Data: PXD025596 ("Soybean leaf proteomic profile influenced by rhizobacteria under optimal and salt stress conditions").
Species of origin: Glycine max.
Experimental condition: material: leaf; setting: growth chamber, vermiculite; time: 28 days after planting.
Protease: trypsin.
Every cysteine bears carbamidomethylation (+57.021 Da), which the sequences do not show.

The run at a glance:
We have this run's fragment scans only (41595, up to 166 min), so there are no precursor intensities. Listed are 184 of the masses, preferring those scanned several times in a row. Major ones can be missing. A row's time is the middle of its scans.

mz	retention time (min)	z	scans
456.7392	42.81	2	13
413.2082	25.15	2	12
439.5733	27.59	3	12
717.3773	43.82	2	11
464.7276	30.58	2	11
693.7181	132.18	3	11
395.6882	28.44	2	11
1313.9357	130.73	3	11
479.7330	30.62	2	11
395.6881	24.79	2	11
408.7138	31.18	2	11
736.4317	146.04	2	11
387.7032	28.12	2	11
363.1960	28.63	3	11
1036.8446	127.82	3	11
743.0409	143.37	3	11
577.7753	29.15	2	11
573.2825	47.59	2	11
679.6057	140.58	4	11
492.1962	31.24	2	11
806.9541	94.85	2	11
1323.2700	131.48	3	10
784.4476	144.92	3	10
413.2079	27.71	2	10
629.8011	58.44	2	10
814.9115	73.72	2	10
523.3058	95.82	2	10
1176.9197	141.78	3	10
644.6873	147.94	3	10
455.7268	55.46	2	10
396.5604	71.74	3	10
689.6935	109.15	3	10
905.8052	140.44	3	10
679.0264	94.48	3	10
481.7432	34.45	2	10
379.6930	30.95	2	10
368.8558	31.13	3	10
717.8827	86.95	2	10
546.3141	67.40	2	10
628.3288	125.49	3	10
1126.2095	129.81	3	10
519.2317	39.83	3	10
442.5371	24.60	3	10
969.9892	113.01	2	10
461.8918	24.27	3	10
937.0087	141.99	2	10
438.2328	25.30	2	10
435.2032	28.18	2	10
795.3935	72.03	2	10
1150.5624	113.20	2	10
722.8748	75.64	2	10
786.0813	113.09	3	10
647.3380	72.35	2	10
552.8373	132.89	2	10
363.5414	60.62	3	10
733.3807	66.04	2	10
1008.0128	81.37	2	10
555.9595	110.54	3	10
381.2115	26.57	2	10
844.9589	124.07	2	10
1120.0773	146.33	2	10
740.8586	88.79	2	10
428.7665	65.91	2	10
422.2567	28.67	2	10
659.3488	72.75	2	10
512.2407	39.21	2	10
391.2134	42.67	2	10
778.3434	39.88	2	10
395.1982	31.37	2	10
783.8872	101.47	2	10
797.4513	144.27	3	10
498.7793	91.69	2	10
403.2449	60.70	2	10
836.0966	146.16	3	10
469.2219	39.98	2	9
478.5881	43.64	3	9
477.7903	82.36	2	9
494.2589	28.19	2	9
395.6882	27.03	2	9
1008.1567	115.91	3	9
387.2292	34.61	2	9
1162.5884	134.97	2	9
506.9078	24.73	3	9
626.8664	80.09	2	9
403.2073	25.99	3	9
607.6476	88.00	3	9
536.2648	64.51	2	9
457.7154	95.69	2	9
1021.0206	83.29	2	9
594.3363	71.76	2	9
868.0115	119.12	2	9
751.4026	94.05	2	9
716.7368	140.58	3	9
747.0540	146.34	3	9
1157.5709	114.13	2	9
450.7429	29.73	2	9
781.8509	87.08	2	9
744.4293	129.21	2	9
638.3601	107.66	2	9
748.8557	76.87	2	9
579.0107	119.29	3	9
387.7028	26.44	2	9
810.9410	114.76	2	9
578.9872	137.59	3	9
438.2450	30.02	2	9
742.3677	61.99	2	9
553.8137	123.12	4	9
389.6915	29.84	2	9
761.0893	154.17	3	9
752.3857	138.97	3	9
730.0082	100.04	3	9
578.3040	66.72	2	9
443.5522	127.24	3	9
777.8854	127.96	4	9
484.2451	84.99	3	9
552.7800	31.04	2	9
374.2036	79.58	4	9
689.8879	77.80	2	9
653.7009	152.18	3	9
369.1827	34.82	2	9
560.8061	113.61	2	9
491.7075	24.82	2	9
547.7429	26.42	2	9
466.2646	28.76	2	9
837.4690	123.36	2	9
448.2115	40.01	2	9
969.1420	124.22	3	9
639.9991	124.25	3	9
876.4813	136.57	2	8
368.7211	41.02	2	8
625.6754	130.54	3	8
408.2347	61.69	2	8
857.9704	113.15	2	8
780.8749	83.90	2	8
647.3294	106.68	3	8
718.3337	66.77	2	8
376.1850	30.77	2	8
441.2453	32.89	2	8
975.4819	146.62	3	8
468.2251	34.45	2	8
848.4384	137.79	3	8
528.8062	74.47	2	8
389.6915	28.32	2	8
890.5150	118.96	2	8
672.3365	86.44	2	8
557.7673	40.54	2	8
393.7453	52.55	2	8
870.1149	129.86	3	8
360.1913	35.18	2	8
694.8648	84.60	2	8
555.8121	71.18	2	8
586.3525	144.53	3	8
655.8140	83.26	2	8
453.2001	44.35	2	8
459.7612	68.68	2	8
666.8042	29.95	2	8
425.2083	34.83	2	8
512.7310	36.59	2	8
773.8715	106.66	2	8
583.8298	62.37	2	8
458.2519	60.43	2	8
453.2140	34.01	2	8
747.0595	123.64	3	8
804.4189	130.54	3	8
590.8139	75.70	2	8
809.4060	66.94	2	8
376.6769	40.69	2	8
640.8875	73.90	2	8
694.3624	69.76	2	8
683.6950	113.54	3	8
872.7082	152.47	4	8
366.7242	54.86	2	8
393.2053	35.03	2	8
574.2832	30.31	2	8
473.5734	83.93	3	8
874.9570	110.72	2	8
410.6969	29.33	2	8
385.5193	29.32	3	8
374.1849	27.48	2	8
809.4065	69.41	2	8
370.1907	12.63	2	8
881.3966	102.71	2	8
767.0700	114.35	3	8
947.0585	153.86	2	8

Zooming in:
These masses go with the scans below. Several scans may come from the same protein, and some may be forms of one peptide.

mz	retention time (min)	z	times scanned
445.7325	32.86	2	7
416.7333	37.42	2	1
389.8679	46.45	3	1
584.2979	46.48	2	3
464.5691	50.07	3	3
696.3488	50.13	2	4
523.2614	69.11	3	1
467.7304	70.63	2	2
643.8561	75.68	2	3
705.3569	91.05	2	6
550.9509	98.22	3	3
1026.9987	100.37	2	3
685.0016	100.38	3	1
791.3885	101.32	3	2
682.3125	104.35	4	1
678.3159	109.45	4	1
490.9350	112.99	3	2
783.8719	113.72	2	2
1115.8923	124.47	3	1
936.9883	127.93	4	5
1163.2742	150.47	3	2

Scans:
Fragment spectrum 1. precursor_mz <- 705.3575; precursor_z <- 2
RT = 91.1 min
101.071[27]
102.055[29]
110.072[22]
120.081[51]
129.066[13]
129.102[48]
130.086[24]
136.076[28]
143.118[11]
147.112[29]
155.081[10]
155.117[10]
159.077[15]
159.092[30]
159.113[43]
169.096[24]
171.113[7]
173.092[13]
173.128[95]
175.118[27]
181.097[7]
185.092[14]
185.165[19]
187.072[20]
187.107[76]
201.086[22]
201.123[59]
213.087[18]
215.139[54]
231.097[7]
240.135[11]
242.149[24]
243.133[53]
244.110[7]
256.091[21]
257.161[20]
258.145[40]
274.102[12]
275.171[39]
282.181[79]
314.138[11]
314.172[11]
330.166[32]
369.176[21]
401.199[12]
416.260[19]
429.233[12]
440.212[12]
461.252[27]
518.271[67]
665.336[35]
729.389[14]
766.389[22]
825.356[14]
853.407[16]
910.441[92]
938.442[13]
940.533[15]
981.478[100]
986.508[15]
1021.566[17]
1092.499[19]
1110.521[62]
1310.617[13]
Leading candidate: VSIEAGSTFGWQK, 99%
Annotation: 981.48 = y9, 173.13 = int. SI-CO, 910.44 = y8, 282.18 = b3-H2O, 187.11 = b2, 518.27 = y4, 1110.52 = y10, 201.12 = int. SI, 215.14 = int. IE-CO, 243.13 = int. IE, 120.08 = F immonium, 129.10 = y1-H2O, 159.11 = a2, 258.15 = y2-NH3, 275.17 = y2, 665.34 = y5, 330.17 = int. SIE, 159.09 = W immonium, 102.06 = E immonium, 147.11 = y1, 101.07 = Q immonium, 461.25 = y3, 130.09 = y1-NH3, 169.10 = b2-H2O, 766.39 = y6, 201.09 = int. EA, 257.16 = y2-H2O, 1092.50 = y10-H2O, 173.09 = int. EA-CO, 129.07 = int. AG, 429.23 = b4, 401.20 = int. SIEA, 314.17 = int. IEA, 244.11 = int. GW

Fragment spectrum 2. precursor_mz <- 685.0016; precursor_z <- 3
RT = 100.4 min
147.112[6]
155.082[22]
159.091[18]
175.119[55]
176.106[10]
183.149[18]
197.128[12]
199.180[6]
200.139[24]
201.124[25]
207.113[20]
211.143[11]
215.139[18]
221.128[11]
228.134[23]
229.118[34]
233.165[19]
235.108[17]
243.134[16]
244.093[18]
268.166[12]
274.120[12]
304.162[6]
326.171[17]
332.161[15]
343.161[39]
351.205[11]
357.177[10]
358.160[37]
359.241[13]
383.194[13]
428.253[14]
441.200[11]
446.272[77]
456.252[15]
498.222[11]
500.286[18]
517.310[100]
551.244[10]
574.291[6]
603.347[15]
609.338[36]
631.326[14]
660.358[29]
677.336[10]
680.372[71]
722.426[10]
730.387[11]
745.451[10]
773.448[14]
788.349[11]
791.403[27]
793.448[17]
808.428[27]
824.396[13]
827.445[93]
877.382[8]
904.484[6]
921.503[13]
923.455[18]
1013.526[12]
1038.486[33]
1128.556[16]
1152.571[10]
Leading candidate: VENLYEGPLDDQYASAIR, 99%
Annotation: 517.31 = y5, 446.27 = y4, 680.37 = y6, 175.12 = y1, 343.16 = b3, 229.12 = b2, 1038.49 = y9, 791.40 = y7-NH3, 808.43 = y7, 201.12 = a2, 200.14 = int. NL-CO, 228.13 = int. NL, 155.08 = int. GP, 207.11 = int. YA-CO, 183.15 = int. PL-CO, 500.29 = y5-NH3, 244.09 = int. EN, 923.46 = y8, 326.17 = int. PLD, 235.11 = int. YA, 359.24 = y3, 383.19 = int. GPLD, 268.17 = int. GPL, 441.20 = int. PLDD, 211.14 = int. PL, 788.35 = b7-NH3, 357.18 = int. ENL
Another precursor seems to contribute: LEDWPVMPVER [z=2] - 243.13 = b2, 304.16 = y2, 358.16 = b3, 631.33 = y5, 730.39 = y6, 827.45 = y7, 1013.53 = y8, 1128.56 = y9

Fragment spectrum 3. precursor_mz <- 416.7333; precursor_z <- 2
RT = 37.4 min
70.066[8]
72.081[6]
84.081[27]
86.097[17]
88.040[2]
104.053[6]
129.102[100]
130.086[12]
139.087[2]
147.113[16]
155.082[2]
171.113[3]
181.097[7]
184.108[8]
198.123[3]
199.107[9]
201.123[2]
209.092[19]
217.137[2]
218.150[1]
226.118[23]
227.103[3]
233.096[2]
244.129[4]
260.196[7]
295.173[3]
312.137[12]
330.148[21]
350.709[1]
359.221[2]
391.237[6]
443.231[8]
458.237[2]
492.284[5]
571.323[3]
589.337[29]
Leading candidate: DKPTMIK, 95%
Annotation: 129.10 = y1-H2O, 589.34 = y5, 84.08 = K-NH3 immonium, 226.12 = b2-H2O, 330.15 = int. PTM, 86.10 = L/I immonium, 147.11 = y1, 312.14 = int. PTM-H2O, 130.09 = y1-NH3, 70.07 = P immonium, 443.23 = int. PTMI, 260.20 = y2, 104.05 = M immonium, 391.24 = y3, 492.28 = y4, 244.13 = b2, 227.10 = b2-NH3, 571.32 = y5-H2O, 295.17 = y5++, 88.04 = a1, 359.22 = y6++, 350.71 = y6-NH3++

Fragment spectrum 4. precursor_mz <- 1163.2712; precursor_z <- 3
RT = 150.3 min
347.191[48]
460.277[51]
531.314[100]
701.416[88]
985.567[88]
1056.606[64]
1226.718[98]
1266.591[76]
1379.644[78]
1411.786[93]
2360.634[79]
Leading candidate: TPGHPENFETVGIEVTTGPLGQGIANAVGLALAEK, 60% or TPGHPENFETLGVEVTTGPLGQGIANAVGLALAEK, 30%
Different peptides fit this precursor.
Annotation (top candidate): 531.31 = y5, 1226.72 = y13, 1411.79 = y15, 701.42 = y7, 985.57 = y10, 1379.64 = b13, 1266.59 = b12, 1056.61 = y11, 460.28 = y4, 347.19 = y3

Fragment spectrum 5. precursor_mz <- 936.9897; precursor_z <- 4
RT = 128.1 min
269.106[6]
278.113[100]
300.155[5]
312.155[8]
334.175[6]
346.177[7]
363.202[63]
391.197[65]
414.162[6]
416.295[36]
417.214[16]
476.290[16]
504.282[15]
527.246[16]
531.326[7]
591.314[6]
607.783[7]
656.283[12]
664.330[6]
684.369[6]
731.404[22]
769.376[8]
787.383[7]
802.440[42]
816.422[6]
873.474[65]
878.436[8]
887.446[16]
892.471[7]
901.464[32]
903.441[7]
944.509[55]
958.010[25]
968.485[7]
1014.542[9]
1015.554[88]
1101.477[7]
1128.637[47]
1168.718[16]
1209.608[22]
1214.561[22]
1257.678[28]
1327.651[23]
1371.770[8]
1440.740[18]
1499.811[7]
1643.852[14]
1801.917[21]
Leading candidate: GGYIISDNSSGNKPDVILIGTGSELEIAAAAAEDLRK, 99%
Annotation: 278.11 = b3, 1015.55 = y10, 391.20 = b4, 873.47 = y8, 363.20 = a4, 944.51 = y9, 1128.64 = y11, 802.44 = y7, 416.30 = y3, 901.46 = y18++, 1257.68 = y12, 958.01 = y19++, 731.40 = y6, 1801.92 = y18, 504.28 = b5, 1643.85 = y16, 1014.54 = y20++, 312.16 = int. PDV, 1499.81 = y14, 531.33 = y4, 892.47 = y18-H2O++, 591.31 = b6, 334.18 = int. GYI

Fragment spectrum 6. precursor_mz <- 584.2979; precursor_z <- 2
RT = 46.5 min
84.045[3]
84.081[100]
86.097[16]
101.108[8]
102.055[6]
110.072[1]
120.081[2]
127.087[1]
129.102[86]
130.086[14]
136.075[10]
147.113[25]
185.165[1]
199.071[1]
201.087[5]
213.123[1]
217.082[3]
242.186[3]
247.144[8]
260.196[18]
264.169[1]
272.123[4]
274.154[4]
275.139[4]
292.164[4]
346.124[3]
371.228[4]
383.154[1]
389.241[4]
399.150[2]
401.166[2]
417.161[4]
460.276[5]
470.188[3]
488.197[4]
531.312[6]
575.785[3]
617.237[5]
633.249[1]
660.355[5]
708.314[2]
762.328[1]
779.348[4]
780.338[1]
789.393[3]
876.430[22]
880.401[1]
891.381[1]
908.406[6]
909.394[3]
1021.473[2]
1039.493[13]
Leading candidate: KYSEEAAELK, 99%
Annotation: 84.08 = K-NH3 immonium, 129.10 = y1-H2O, 147.11 = y1, 876.43 = y8, 260.20 = y2, 86.10 = L/I immonium, 130.09 = y1-NH3, 1039.49 = y9, 136.08 = Y immonium, 101.11 = a1, 908.41 = b8, 102.06 = E immonium, 531.31 = y5, 201.09 = int. EA, 460.28 = y4, 660.36 = y6, 371.23 = y3-H2O, 292.16 = b2, 272.12 = int. EAA, 389.24 = y3, 779.35 = b7, 274.15 = b2-H2O, 275.14 = b2-NH3, 417.16 = int. SEEA, 346.12 = int. SEE, 242.19 = y2-H2O, 84.05 = E-H2O immonium, 217.08 = int. SE, 575.79 = parent-NH3++, 789.39 = y7, 708.31 = b6, 401.17 = int. EEAA, 1021.47 = b9, 264.17 = a2, 891.38 = b8-NH3, 199.07 = int. SE-H2O, 880.40 = a8, 762.33 = b7-NH3

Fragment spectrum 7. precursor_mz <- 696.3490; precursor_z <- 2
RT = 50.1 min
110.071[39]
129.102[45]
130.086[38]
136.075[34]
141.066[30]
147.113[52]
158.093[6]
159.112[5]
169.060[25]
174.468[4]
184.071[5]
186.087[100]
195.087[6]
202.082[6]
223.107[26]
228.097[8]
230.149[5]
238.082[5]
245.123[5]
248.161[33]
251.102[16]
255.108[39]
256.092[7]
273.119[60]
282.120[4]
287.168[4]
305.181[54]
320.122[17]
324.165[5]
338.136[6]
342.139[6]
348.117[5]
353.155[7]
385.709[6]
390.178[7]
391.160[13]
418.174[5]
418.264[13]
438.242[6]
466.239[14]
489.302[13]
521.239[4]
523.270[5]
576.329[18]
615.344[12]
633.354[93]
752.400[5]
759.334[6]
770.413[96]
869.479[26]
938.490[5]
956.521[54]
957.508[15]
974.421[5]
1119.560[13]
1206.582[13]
Leading candidate: ANSYSVHGSALGTK, 99%
Annotation: 186.09 = b2, 770.41 = y8, 633.35 = y7, 273.12 = b3, 956.52 = y10, 305.18 = y3, 147.11 = y1, 129.10 = y1-H2O, 110.07 = H immonium, 255.11 = b3-H2O, 130.09 = y1-NH3, 136.08 = Y immonium, 248.16 = y2, 223.11 = int. SY-CO, 869.48 = y9, 169.06 = b2-NH3, 576.33 = y6, 320.12 = int. SYS-H2O, 251.10 = int. SY, 489.30 = y5, 418.26 = y4, 1119.56 = y11, 615.34 = y7-H2O, 353.16 = int. HGSA, 256.09 = b3-NH3, 202.08 = int. NS, 759.33 = b7, 385.71 = y8++, 158.09 = a2, 338.14 = int. SYS, 195.09 = int. HG, 230.15 = y2-H2O, 752.40 = y8-H2O, 938.49 = y10-H2O, 324.17 = int. SVH, 974.42 = b10, 245.12 = a3, 184.07 = int. NS-H2O, 418.17 = b4-H2O, 287.17 = y3-H2O, 282.12 = int. HGS

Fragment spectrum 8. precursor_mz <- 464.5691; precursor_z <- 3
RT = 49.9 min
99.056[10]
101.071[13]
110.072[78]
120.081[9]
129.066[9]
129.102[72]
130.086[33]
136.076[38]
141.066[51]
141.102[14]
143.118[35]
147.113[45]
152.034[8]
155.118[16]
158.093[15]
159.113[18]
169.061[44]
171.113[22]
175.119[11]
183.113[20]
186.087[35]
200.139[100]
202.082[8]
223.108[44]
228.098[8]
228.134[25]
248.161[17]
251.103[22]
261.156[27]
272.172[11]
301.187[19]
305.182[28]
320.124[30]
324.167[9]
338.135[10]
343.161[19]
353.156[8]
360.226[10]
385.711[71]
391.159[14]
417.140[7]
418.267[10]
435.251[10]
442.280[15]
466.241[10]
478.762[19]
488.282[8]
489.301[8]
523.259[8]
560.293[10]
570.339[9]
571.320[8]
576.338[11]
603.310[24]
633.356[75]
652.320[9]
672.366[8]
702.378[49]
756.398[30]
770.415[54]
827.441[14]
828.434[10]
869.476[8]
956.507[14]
Same neutral mass as scan 7, in a different charge state and at about the same time. Shared peaks include that scan's y4, y5, y6, y7, y8, y8++, y9 and y10.
Leading candidate: ANSYSVHGSALGTK, 99%
Annotation: 110.07 = H immonium, 633.36 = y7, 129.10 = y1-H2O, 385.71 = y8++, 770.42 = y8, 147.11 = y1, 223.11 = int. SY-CO, 169.06 = b2-NH3, 136.08 = Y immonium, 186.09 = b2, 143.12 = int. LG-CO, 130.09 = y1-NH3, 320.12 = int. SYS-H2O, 305.18 = y3, 251.10 = int. SY, 171.11 = int. LG, 478.76 = y10++, 248.16 = y2, 158.09 = a2, 956.51 = y10, 576.34 = y6, 418.27 = y4, 338.14 = int. SYS, 560.29 = y11++, 652.32 = y13-NH3++, 324.17 = int. SVH, 202.08 = int. NS, 353.16 = int. HGSA, 869.48 = y9, 489.30 = y5

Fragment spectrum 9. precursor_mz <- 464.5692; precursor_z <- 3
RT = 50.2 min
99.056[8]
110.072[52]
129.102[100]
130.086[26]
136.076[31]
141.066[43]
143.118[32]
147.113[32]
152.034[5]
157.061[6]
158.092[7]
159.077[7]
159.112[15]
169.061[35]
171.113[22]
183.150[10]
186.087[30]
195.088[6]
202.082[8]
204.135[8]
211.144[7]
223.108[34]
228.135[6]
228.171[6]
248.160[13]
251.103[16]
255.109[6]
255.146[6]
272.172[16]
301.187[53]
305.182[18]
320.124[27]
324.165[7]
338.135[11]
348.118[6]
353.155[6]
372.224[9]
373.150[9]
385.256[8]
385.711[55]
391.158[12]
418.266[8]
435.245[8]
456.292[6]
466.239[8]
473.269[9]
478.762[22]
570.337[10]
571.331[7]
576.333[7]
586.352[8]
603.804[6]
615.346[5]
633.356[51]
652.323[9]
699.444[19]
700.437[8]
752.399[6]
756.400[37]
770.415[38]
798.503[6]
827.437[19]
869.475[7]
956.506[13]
The same precursor as scan 8 and at about the same time. Shared peaks include scan 8's y3, y4, y6, y7, y8, y8++, y9 and y10++.
Leading candidate: ANSYSVHGSALGTK, 99%
Annotation: 129.10 = y1-H2O, 385.71 = y8++, 110.07 = H immonium, 633.36 = y7, 141.07 = int. SA-H2O, 770.42 = y8, 169.06 = b2-NH3, 223.11 = int. SY-CO, 147.11 = y1, 136.08 = Y immonium, 186.09 = b2, 320.12 = int. SYS-H2O, 130.09 = y1-NH3, 478.76 = y10++, 305.18 = y3, 251.10 = int. SY, 248.16 = y2, 338.14 = int. SYS, 652.32 = y13-NH3++, 418.27 = y4, 202.08 = int. NS, 435.25 = y9++, 158.09 = a2, 159.08 = int. SA, 324.17 = int. SVH, 576.33 = y6, 869.48 = y9, 752.40 = y8-H2O, 603.80 = y12++, 353.16 = int. HGSA, 195.09 = int. HG, 255.11 = b3-H2O, 615.35 = y7-H2O
Another precursor seems to contribute: VAGENALPR [z=2] - 171.11 = b2, 228.14 = b3, 272.17 = y2, 385.26 = y3, 456.29 = y4, 570.34 = y5, 756.40 = y7, 827.44 = y8

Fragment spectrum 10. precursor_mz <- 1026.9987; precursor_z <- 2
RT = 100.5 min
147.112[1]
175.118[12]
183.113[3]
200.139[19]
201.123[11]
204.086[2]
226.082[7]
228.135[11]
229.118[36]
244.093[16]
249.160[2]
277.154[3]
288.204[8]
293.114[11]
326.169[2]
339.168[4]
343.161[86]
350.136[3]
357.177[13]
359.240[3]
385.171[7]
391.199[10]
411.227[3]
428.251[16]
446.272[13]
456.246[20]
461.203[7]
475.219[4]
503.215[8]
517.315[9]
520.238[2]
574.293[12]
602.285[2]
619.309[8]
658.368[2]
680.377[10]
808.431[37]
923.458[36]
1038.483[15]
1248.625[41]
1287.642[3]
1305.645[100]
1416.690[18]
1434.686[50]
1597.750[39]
Same neutral mass as scan 2, at another charge and at about the same time. The peaks in common include that scan's y1, y3, y4, y5, y6, y7, y8 and y9.
Leading candidate: VENLYEGPLDDQYASAIR, 99%
Annotation: 1305.65 = y12, 343.16 = b3, 1434.69 = y13, 1248.63 = y11, 1597.75 = y14, 808.43 = y7, 229.12 = b2, 923.46 = y8, 456.25 = b4, 200.14 = int. NL-CO, 244.09 = int. EN, 428.25 = a4, 1038.48 = y9, 446.27 = y4, 357.18 = int. ENL, 175.12 = y1, 293.11 = int. YE, 228.14 = int. NL, 201.12 = a2, 391.20 = int. NLY, 680.38 = y6, 517.32 = y5, 619.31 = b5, 288.20 = y2, 226.08 = int. EN-H2O, 339.17 = int. ENL-H2O, 1287.64 = y12-H2O, 359.24 = y3, 350.14 = int. YEG, 277.15 = int. LY, 602.29 = b5-NH3, 520.24 = int. ENLY, 249.16 = int. LY-CO, 326.17 = int. PLD

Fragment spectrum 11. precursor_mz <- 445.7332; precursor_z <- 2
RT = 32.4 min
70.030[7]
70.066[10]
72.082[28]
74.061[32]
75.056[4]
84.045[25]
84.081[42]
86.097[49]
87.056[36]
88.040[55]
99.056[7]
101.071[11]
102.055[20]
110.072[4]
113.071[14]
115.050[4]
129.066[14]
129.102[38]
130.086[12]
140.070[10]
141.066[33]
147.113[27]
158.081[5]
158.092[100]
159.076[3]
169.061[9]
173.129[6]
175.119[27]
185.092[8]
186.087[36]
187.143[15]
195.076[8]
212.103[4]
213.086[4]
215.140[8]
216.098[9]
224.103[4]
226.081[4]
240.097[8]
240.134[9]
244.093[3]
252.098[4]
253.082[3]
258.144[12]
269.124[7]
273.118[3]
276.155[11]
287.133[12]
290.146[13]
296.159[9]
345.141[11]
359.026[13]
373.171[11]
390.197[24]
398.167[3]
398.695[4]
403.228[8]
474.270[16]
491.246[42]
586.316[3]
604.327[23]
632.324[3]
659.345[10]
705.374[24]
Leading candidate: NATLTNEK, 99%
Annotation: 158.09 = a2, 86.10 = L/I immonium, 84.08 = K-NH3 immonium, 491.25 = y4, 129.10 = y1-H2O, 186.09 = b2, 87.06 = a1, 74.06 = T immonium, 147.11 = y1, 84.05 = E-H2O immonium, 390.20 = y3, 705.37 = y6, 604.33 = y5, 102.06 = E immonium, 187.14 = int. TL-CO, 287.13 = b3, 130.09 = y1-NH3, 258.14 = y2-H2O, 345.14 = int. TNE, 276.16 = y2, 373.17 = y3-NH3, 216.10 = int. TN, 169.06 = b2-NH3, 215.14 = int. TL, 269.12 = b3-H2O, 226.08 = int. NE-H2O, 586.32 = y5-H2O, 244.09 = int. NE

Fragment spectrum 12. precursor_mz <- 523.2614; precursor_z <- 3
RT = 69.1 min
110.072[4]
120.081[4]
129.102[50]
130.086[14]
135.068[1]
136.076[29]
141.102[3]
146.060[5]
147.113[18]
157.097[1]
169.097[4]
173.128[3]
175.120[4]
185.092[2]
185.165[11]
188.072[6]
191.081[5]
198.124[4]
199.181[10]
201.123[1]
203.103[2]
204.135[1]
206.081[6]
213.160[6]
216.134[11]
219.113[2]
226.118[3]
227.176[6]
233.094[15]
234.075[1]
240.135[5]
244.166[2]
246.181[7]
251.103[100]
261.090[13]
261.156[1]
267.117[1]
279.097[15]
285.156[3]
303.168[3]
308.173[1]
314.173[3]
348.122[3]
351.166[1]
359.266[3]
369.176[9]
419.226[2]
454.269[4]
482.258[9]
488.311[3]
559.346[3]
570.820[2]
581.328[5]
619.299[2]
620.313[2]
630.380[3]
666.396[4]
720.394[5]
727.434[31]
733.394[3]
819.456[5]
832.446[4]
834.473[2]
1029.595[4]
Leading candidate: DYMESSKPAAELVK, 99%
Annotation: 251.10 = a2, 129.10 = y1-H2O, 727.43 = y7, 136.08 = Y immonium, 147.11 = y1, 279.10 = b2, 130.09 = y1-NH3, 261.09 = b2-H2O, 216.13 = int. SK, 185.17 = int. LV-CO, 482.26 = int. PAAEL, 369.18 = int. PAAE, 246.18 = y2, 213.16 = int. LV, 581.33 = int. PAAELV, 240.14 = int. PAA, 1029.60 = y10, 169.10 = int. PA, 198.12 = int. SK-H2O, 359.27 = y3, 314.17 = int. AEL, 488.31 = y4, 141.10 = int. PA-CO, 348.12 = int. MES, 303.17 = int. SSK, 630.38 = y6, 285.16 = int. SSK-H2O, 559.35 = y5, 570.82 = y11-H2O++

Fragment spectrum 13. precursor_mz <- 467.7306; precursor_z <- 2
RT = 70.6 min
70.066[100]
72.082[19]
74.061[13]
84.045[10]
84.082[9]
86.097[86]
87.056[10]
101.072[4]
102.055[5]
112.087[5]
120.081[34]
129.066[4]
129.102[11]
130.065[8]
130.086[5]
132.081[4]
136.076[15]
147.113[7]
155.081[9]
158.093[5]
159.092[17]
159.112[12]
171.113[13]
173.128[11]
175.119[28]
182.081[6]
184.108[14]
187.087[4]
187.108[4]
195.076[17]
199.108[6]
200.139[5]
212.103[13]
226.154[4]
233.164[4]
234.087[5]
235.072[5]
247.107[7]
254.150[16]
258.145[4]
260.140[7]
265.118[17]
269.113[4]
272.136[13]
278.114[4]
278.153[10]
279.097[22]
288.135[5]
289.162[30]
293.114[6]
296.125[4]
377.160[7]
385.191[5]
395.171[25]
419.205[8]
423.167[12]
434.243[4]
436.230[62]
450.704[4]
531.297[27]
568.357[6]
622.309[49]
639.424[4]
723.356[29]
Leading candidate: NPTWFNR, 99%
Annotation: 70.07 = P immonium, 436.23 = y3, 622.31 = y4, 120.08 = F immonium, 289.16 = y2, 723.36 = y5, 175.12 = y1, 159.09 = W immonium, 195.08 = b2-NH3, 184.11 = a2, 272.14 = y2-NH3, 212.10 = b2, 171.11 = int. PT-CO, 74.06 = T immonium, 87.06 = a1, 419.21 = y3-NH3, 260.14 = int. TW-CO, 199.11 = int. PT, 112.09 = R-NH3 immonium, 288.14 = int. TW, 158.09 = y1-NH3, 296.13 = b3-NH3

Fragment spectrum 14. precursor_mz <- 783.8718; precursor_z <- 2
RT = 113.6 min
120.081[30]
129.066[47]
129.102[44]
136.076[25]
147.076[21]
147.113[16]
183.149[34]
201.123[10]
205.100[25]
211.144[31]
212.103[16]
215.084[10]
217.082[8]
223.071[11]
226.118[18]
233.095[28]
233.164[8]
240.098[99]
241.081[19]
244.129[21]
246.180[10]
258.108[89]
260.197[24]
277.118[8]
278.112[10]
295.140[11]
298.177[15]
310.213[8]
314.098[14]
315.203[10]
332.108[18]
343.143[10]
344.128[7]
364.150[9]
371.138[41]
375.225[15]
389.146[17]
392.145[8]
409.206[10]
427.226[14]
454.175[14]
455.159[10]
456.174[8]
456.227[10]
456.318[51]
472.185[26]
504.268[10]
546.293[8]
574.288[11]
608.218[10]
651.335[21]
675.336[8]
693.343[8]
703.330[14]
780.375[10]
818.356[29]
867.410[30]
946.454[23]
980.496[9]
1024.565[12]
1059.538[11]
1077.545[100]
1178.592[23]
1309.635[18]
Leading candidate: EQMTPLSEFEDKL, 99%
Annotation: 1077.55 = y9, 240.10 = b2-H2O, 258.11 = b2, 371.14 = b3-H2O, 183.15 = int. PL-CO, 211.14 = int. PL, 867.41 = y7, 120.08 = F immonium, 233.10 = int. MT, 472.19 = b4-H2O, 205.10 = int. MT-CO, 260.20 = y2, 1178.59 = y10, 651.34 = y5, 244.13 = int. DK, 241.08 = b2-NH3, 1309.64 = y11, 389.15 = b3, 375.23 = y3, 298.18 = int. PLS, 703.33 = int. PLSEFE, 1059.54 = y9-H2O, 574.29 = int. PLSEF, 780.38 = y6, 504.27 = y4, 215.08 = int. MT-H2O, 201.12 = int. LS, 980.50 = y8, 364.15 = int. SEF, 217.08 = int. SE, 277.12 = int. EF, 392.15 = int. FED

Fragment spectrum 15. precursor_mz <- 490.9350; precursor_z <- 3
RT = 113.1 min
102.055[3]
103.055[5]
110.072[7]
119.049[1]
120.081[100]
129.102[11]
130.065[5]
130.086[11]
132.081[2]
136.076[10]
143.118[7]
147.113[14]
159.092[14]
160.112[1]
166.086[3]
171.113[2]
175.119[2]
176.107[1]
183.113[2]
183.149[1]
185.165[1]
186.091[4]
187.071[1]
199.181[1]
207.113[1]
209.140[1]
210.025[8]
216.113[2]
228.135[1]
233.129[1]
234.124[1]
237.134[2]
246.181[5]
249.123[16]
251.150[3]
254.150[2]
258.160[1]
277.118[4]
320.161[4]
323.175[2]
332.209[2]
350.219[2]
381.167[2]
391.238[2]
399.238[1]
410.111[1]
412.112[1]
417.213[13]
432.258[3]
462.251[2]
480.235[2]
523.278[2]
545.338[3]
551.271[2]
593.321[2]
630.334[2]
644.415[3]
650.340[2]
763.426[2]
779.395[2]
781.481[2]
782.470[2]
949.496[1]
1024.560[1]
Leading candidate: FEGLGWHVIWVK, 99%
Annotation: 120.08 = F immonium, 249.12 = a2, 159.09 = W immonium, 147.11 = y1, 129.10 = y1-H2O, 130.09 = y1-NH3, 143.12 = int. GL-CO, 110.07 = H immonium, 246.18 = y2, 277.12 = b2, 432.26 = y3, 102.06 = E immonium, 545.34 = y4, 644.42 = y5, 781.48 = y6, 237.13 = int. HV, 381.17 = int. GWH, 391.24 = y6++, 171.11 = int. GL, 480.24 = int. GWHV, 350.22 = int. HVI, 228.14 = int. GLG, 399.24 = int. VIW, 187.07 = int. EG, 209.14 = int. HV-CO, 1024.56 = y8

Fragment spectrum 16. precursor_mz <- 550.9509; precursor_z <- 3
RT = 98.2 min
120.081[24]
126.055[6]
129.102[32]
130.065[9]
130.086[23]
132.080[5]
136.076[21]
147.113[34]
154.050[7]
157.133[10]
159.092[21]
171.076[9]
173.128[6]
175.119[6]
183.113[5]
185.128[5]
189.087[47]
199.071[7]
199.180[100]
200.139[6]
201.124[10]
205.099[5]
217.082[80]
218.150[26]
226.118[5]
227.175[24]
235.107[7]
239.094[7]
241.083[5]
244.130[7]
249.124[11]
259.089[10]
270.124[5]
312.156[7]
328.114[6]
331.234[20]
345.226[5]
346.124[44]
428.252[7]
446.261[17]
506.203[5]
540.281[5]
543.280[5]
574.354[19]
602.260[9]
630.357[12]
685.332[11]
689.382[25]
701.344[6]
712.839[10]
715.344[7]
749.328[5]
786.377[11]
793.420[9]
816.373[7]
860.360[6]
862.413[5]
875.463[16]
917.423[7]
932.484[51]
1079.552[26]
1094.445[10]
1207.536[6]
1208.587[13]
Leading candidate: ILSEEFGWDKDLAK, 99%
Annotation: 199.18 = a2, 217.08 = int. SE, 932.48 = y8, 189.09 = int. SE-CO, 346.12 = int. SEE, 147.11 = y1, 129.10 = y1-H2O, 218.15 = y2, 1079.55 = y9, 689.38 = y6, 227.18 = b2, 120.08 = F immonium, 130.09 = y1-NH3, 159.09 = W immonium, 331.23 = y3, 574.35 = y5, 446.26 = y4, 875.46 = y7, 1208.59 = y10, 157.13 = int. LA-CO, 712.84 = y12++, 201.12 = y2-NH3, 199.07 = int. SE-H2O, 244.13 = int. DK, 428.25 = y4-H2O, 328.11 = int. SEE-H2O, 701.34 = b6-H2O, 200.14 = y2-H2O, 506.20 = int. FGWD, 185.13 = int. LA, 205.10 = int. FG, 540.28 = y9++

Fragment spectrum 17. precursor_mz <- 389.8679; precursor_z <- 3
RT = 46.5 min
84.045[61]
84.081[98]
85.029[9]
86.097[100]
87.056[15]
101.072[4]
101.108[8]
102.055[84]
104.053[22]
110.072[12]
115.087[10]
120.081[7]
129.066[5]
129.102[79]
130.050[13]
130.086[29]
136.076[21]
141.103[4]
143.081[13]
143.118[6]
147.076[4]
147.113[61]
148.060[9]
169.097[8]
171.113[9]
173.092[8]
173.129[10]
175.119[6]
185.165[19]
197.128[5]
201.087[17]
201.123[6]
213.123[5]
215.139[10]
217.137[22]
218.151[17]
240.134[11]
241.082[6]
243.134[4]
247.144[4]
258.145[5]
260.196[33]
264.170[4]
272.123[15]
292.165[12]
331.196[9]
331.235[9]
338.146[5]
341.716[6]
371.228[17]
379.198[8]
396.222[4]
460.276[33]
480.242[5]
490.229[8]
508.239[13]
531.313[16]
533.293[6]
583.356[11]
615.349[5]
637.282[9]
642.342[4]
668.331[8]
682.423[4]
Same neutral mass as scan 6, in a different charge state and at about the same time. Shared peaks include that scan's b2, y1, y2, y4 and y5.
Leading candidate: KYSEEAAELK, 99%
Annotation: 86.10 = L/I immonium, 84.08 = K-NH3 immonium, 102.06 = E immonium, 129.10 = y1-H2O, 147.11 = y1, 84.05 = E-H2O immonium, 460.28 = y4, 260.20 = y2, 130.09 = y1-NH3, 136.08 = Y immonium, 371.23 = y3-H2O, 531.31 = y5, 272.12 = int. EAA, 508.24 = b4, 292.17 = b2, 637.28 = b5, 101.11 = a1, 490.23 = b4-H2O, 379.20 = b3, 480.24 = a4, 264.17 = a2, 642.34 = y6-H2O

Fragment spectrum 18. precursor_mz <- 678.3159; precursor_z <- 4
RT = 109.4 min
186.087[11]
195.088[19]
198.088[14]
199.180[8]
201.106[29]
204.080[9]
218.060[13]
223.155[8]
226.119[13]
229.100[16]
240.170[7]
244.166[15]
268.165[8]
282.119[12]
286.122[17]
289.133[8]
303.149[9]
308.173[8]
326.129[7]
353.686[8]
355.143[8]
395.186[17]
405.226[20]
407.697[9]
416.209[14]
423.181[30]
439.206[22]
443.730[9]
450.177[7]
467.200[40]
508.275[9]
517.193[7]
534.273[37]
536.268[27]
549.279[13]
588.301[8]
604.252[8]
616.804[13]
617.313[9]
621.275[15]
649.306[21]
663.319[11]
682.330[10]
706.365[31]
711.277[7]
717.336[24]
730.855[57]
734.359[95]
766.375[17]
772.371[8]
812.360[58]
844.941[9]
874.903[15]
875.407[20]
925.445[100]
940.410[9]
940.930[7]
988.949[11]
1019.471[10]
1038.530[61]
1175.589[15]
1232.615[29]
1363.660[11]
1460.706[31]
Leading candidate: ANSGHPGLPMGCAPMGHILYDEVMR, 99%
Annotation: 925.45 = y7, 734.36 = b8, 1038.53 = y8, 812.36 = y6, 730.86 = y12++, 467.20 = b5, 534.27 = y4, 1460.71 = y12, 706.37 = a8, 423.18 = int. PMGH, 201.11 = int. PM-CO, 1232.62 = y10, 536.27 = int. PMGHI, 717.34 = b8-NH3, 439.21 = a5, 405.23 = y3, 875.41 = y15++ iso1, 195.09 = int. GH, 286.12 = int. PMG, 766.38 = y13++, 229.10 = int. PM, 1175.59 = y9, 621.28 = b7, 874.90 = y15++, 416.21 = b9++, 616.80 = y10++, 218.06 = int. GC, 282.12 = int. SGH, 1363.66 = y11, 988.95 = y17++, 186.09 = b2, 682.33 = y11++, 1019.47 = b11, 407.70 = b9-NH3++, 604.25 = b7-NH3, 588.30 = y9++, 289.13 = y2-NH3, 268.17 = int. PGL, 308.17 = int. GHI, 450.18 = b5-NH3, 517.19 = int. PMGCA, 326.13 = int. MGH

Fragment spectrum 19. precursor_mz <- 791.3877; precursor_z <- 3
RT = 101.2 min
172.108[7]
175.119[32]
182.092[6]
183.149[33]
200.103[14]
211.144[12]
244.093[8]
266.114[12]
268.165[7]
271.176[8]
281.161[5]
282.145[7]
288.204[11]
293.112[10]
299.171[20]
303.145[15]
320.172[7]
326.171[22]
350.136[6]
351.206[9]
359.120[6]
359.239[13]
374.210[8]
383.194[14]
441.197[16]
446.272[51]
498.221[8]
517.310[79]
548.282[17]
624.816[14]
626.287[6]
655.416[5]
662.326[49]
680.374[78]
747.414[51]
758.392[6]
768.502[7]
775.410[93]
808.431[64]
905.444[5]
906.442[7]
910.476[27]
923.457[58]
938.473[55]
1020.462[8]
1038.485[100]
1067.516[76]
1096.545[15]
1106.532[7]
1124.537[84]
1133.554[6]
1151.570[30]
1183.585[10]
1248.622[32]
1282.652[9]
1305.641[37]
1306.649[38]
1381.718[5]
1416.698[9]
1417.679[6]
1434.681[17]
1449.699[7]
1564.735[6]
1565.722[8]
Relative to scan 2, the neutral mass is about 319.16 Da heavier. The peaks in common include scan 2's y1, y3, y4, y5, y6, y7, y8 and y9. Moved by the same mass: that scan's b2 to 548.28 (b4 here), b3 to 662.33 (b5 here).
Leading candidate: YRVENLYEGPLDDQYASAIR, 99%
Annotation: 1038.49 = y9, 775.41 = b6, 1124.54 = b9, 517.31 = y5, 680.37 = y6, 1067.52 = b8, 808.43 = y7, 923.46 = y8, 938.47 = b7, 747.41 = a6, 446.27 = y4, 662.33 = b5, 1306.65 = y12 iso1, 1305.64 = y12, 183.15 = int. PL-CO, 175.12 = y1, 1248.62 = y11, 1151.57 = y10, 910.48 = a7, 326.17 = int. PLD, 1434.68 = y13, 548.28 = b4, 441.20 = int. PLDD, 1096.55 = y19-NH3++, 303.15 = b2-NH3, 383.19 = int. GPLD, 624.82 = y11++, 359.24 = y3, 211.14 = int. PL, 288.20 = y2, 293.11 = int. YE, 271.18 = y2-NH3, 244.09 = int. EN, 320.17 = b2, 268.17 = int. GPL, 1106.53 = b9-H2O, 1449.70 = b12, 1564.74 = b13, 350.14 = int. YEG, 359.12 = int. DDQ, 1133.55 = y10-H2O, 905.44 = y8-H2O

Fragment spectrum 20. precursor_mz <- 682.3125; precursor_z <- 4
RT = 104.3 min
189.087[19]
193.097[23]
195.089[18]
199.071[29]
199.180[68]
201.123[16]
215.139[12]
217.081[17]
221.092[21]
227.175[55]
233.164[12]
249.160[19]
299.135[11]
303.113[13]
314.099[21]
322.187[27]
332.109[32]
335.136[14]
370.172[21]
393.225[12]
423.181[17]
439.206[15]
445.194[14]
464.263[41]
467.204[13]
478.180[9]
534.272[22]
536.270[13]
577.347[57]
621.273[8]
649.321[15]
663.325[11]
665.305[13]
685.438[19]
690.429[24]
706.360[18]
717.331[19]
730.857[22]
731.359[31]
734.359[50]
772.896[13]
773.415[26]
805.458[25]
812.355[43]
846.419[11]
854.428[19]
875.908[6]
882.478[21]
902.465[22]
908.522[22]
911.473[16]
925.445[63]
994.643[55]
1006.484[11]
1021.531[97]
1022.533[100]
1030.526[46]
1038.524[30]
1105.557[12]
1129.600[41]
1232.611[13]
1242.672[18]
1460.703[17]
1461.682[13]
Against scan 18, this peptide measures about 15.99 Da heavier. The peaks in common include scan 18's b8, y4, y6, y7, y8, y10, y12 and y12++.
Leading candidate: ANSGHPGLPM[Oxidation]GCAPMGHILYDEVMR, 90%
Annotation: 925.45 = y7, 734.36 = b8, 812.36 = y6, 731.36 = y12++ iso1, 1038.52 = y8, 534.27 = y4, 730.86 = y12++, 717.33 = b8-NH3, 706.36 = a8, 1460.70 = y12, 439.21 = a5, 1232.61 = y10, 467.20 = b5, 621.27 = b7

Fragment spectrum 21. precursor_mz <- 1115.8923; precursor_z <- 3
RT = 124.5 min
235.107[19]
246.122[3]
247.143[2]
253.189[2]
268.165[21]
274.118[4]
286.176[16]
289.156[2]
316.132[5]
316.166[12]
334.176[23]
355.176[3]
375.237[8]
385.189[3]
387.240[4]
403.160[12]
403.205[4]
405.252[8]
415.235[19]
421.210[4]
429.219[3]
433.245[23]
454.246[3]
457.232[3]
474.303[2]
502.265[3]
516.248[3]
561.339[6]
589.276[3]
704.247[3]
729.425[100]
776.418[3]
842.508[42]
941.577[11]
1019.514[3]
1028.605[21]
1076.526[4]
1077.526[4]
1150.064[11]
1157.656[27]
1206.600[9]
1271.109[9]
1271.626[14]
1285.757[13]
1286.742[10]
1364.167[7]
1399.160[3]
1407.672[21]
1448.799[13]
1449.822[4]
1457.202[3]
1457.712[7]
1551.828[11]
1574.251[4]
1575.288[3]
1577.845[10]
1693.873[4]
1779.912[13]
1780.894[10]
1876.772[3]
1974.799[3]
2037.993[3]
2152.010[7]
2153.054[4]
Leading candidate: VVSFVSWELFDEQSDEYKESVLPASVTVR, 99%
Annotation: 729.43 = y7, 842.51 = y8, 1157.66 = y11, 433.25 = b4, 334.18 = int. VSF, 268.17 = b3-H2O, 1028.61 = y10, 1407.67 = y24++, 415.24 = b4-H2O, 235.11 = int. SF, 286.18 = b3, 1779.91 = y16, 1285.76 = y12, 1448.80 = y13, 403.16 = int. SWE, 316.17 = int. VSF-H2O, 1150.06 = y20++, 941.58 = y9, 1577.85 = y14, 1271.11 = y22++, 1206.60 = y21++, 405.25 = a4, 375.24 = y3, 1364.17 = y23++, 1457.71 = y25++ iso1, 2152.01 = y19, 561.34 = y5, 316.13 = int. WE, 421.21 = int. EYK, 1574.25 = y27++, 1076.53 = y19++, 274.12 = int. SW, 1399.16 = y24-NH3++, 1457.20 = y25++, 246.12 = int. SW-CO, 516.25 = int. SWEL, 474.30 = y4, 247.14 = int. FV

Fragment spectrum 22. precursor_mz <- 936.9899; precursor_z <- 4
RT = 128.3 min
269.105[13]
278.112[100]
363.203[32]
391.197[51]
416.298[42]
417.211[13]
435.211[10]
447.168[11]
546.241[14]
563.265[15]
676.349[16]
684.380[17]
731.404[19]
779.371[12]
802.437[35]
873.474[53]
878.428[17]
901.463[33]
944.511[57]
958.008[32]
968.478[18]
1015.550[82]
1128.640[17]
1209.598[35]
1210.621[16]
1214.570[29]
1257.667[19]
The same precursor as scan 5 and at about the same time. Shared peaks include that scan's y7, y8, y9, y10, y11, y12, y18++ and y19++.
Leading candidate: GGYIISDNSSGNKPDVILIGTGSELEIAAAAAEDLRK, 90%
Annotation: 278.11 = b3, 1015.55 = y10, 944.51 = y9, 873.47 = y8, 391.20 = b4, 416.30 = y3, 802.44 = y7, 901.46 = y18++, 958.01 = y19++, 363.20 = a4, 1257.67 = y12, 731.40 = y6, 1128.64 = y11

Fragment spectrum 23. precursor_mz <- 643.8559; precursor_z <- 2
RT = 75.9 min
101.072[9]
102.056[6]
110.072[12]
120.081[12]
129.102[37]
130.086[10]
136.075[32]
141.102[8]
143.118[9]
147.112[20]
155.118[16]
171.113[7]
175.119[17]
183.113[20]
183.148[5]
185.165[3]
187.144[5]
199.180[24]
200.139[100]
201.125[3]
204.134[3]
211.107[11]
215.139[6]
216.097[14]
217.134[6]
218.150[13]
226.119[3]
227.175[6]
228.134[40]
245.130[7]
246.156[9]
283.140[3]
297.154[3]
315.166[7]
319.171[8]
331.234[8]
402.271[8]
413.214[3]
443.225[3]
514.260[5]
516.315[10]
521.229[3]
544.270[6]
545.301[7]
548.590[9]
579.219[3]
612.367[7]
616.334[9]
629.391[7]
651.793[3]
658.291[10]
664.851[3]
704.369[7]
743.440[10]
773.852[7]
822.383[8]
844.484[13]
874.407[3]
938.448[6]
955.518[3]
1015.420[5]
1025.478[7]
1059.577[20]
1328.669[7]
Leading candidate: NLSQTNLNALAK, 99%
Annotation: 200.14 = a2, 228.13 = b2, 129.10 = y1-H2O, 1059.58 = y10, 147.11 = y1, 216.10 = int. SQ, 218.15 = y2, 844.48 = y8, 211.11 = b2-NH3, 516.32 = y5, 130.09 = y1-NH3, 743.44 = y7, 101.07 = Q immonium, 331.23 = y3, 402.27 = y4, 612.37 = y6-NH3, 315.17 = b3, 544.27 = b5, 443.23 = b4, 297.15 = b3-H2O, 201.13 = y2-NH3, 955.52 = y9-NH3, 413.21 = int. NLNA

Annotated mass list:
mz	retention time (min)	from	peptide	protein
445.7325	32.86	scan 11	NATLTNEK	Tr-type G domain-containing protein (I1KU21)
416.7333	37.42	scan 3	DKPTMIK	a variant or close relative of transketolase (I1LFG4)
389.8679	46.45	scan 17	KYSEEAAELK	a variant or close relative of transketolase (I1LFG4)
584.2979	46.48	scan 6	KYSEEAAELK	a variant or close relative of transketolase (I1LFG4)
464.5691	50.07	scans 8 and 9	ANSYSVHGSALGTK	a variant or close relative of transketolase (I1LFG4)
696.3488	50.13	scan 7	ANSYSVHGSALGTK	a variant or close relative of transketolase (I1LFG4)
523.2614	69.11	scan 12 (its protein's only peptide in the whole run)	DYMESSKPAAELVK	phosphoenolpyruvate carboxylase (I1M3L8) (rests on one peptide)
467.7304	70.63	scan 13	NPTWFNR	a variant or close relative of transketolase (I1LFG4)
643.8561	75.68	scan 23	NLSQTNLNALAK	a variant or close relative of transketolase (I1LFG4)
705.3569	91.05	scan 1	VSIEAGSTFGWQK	a variant or close relative of transketolase (I1LFG4)
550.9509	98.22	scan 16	ILSEEFGWDKDLAK	Tr-type G domain-containing protein (I1KU21)
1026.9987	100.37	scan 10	VENLYEGPLDDQYASAIR	Tr-type G domain-containing protein (I1KU21)
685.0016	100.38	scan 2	VENLYEGPLDDQYASAIR	Tr-type G domain-containing protein (I1KU21)
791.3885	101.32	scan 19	YRVENLYEGPLDDQYASAIR	Tr-type G domain-containing protein (I1KU21)
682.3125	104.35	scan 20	ANSGHPGLPM[Oxidation]GCAPMGHILYDEVMR	a variant or close relative of transketolase (I1LFG4)
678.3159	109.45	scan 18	ANSGHPGLPMGCAPMGHILYDEVMR	a variant or close relative of transketolase (I1LFG4)
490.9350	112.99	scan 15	FEGLGWHVIWVK	a variant or close relative of transketolase (I1LFG4)
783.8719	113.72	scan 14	EQMTPLSEFEDKL	Tr-type G domain-containing protein (I1KU21)
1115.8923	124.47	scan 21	VVSFVSWELFDEQSDEYKESVLPASVTVR	a variant or close relative of transketolase (I1LFG4)
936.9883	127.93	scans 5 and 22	GGYIISDNSSGNKPDVILIGTGSELEIAAAAAEDLRK	a variant or close relative of transketolase (I1LFG4)
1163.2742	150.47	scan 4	TPGHPENFETVGIEVTTGPLGQGIANAVGLALAEK (uncertain)	a variant or close relative of transketolase (I1LFG4), if the peptide is right

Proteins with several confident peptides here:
- Scans 1, 3, 5, 6, 7, 8, 9, 13, 15, 17, 18, 20, 21, 22 and 23: 10 peptides of transketolase (LOC100781676, I1LFG4) or of its close relatives. Scan 4 may belong here too.
- Scans 2, 10, 11, 14, 16 and 19: 5 peptides of Tr-type G domain-containing protein (LOC100804251, I1KU21). These scans cover residues 349-368, 464-471, 619-632 and 831-843 of its 843 residues.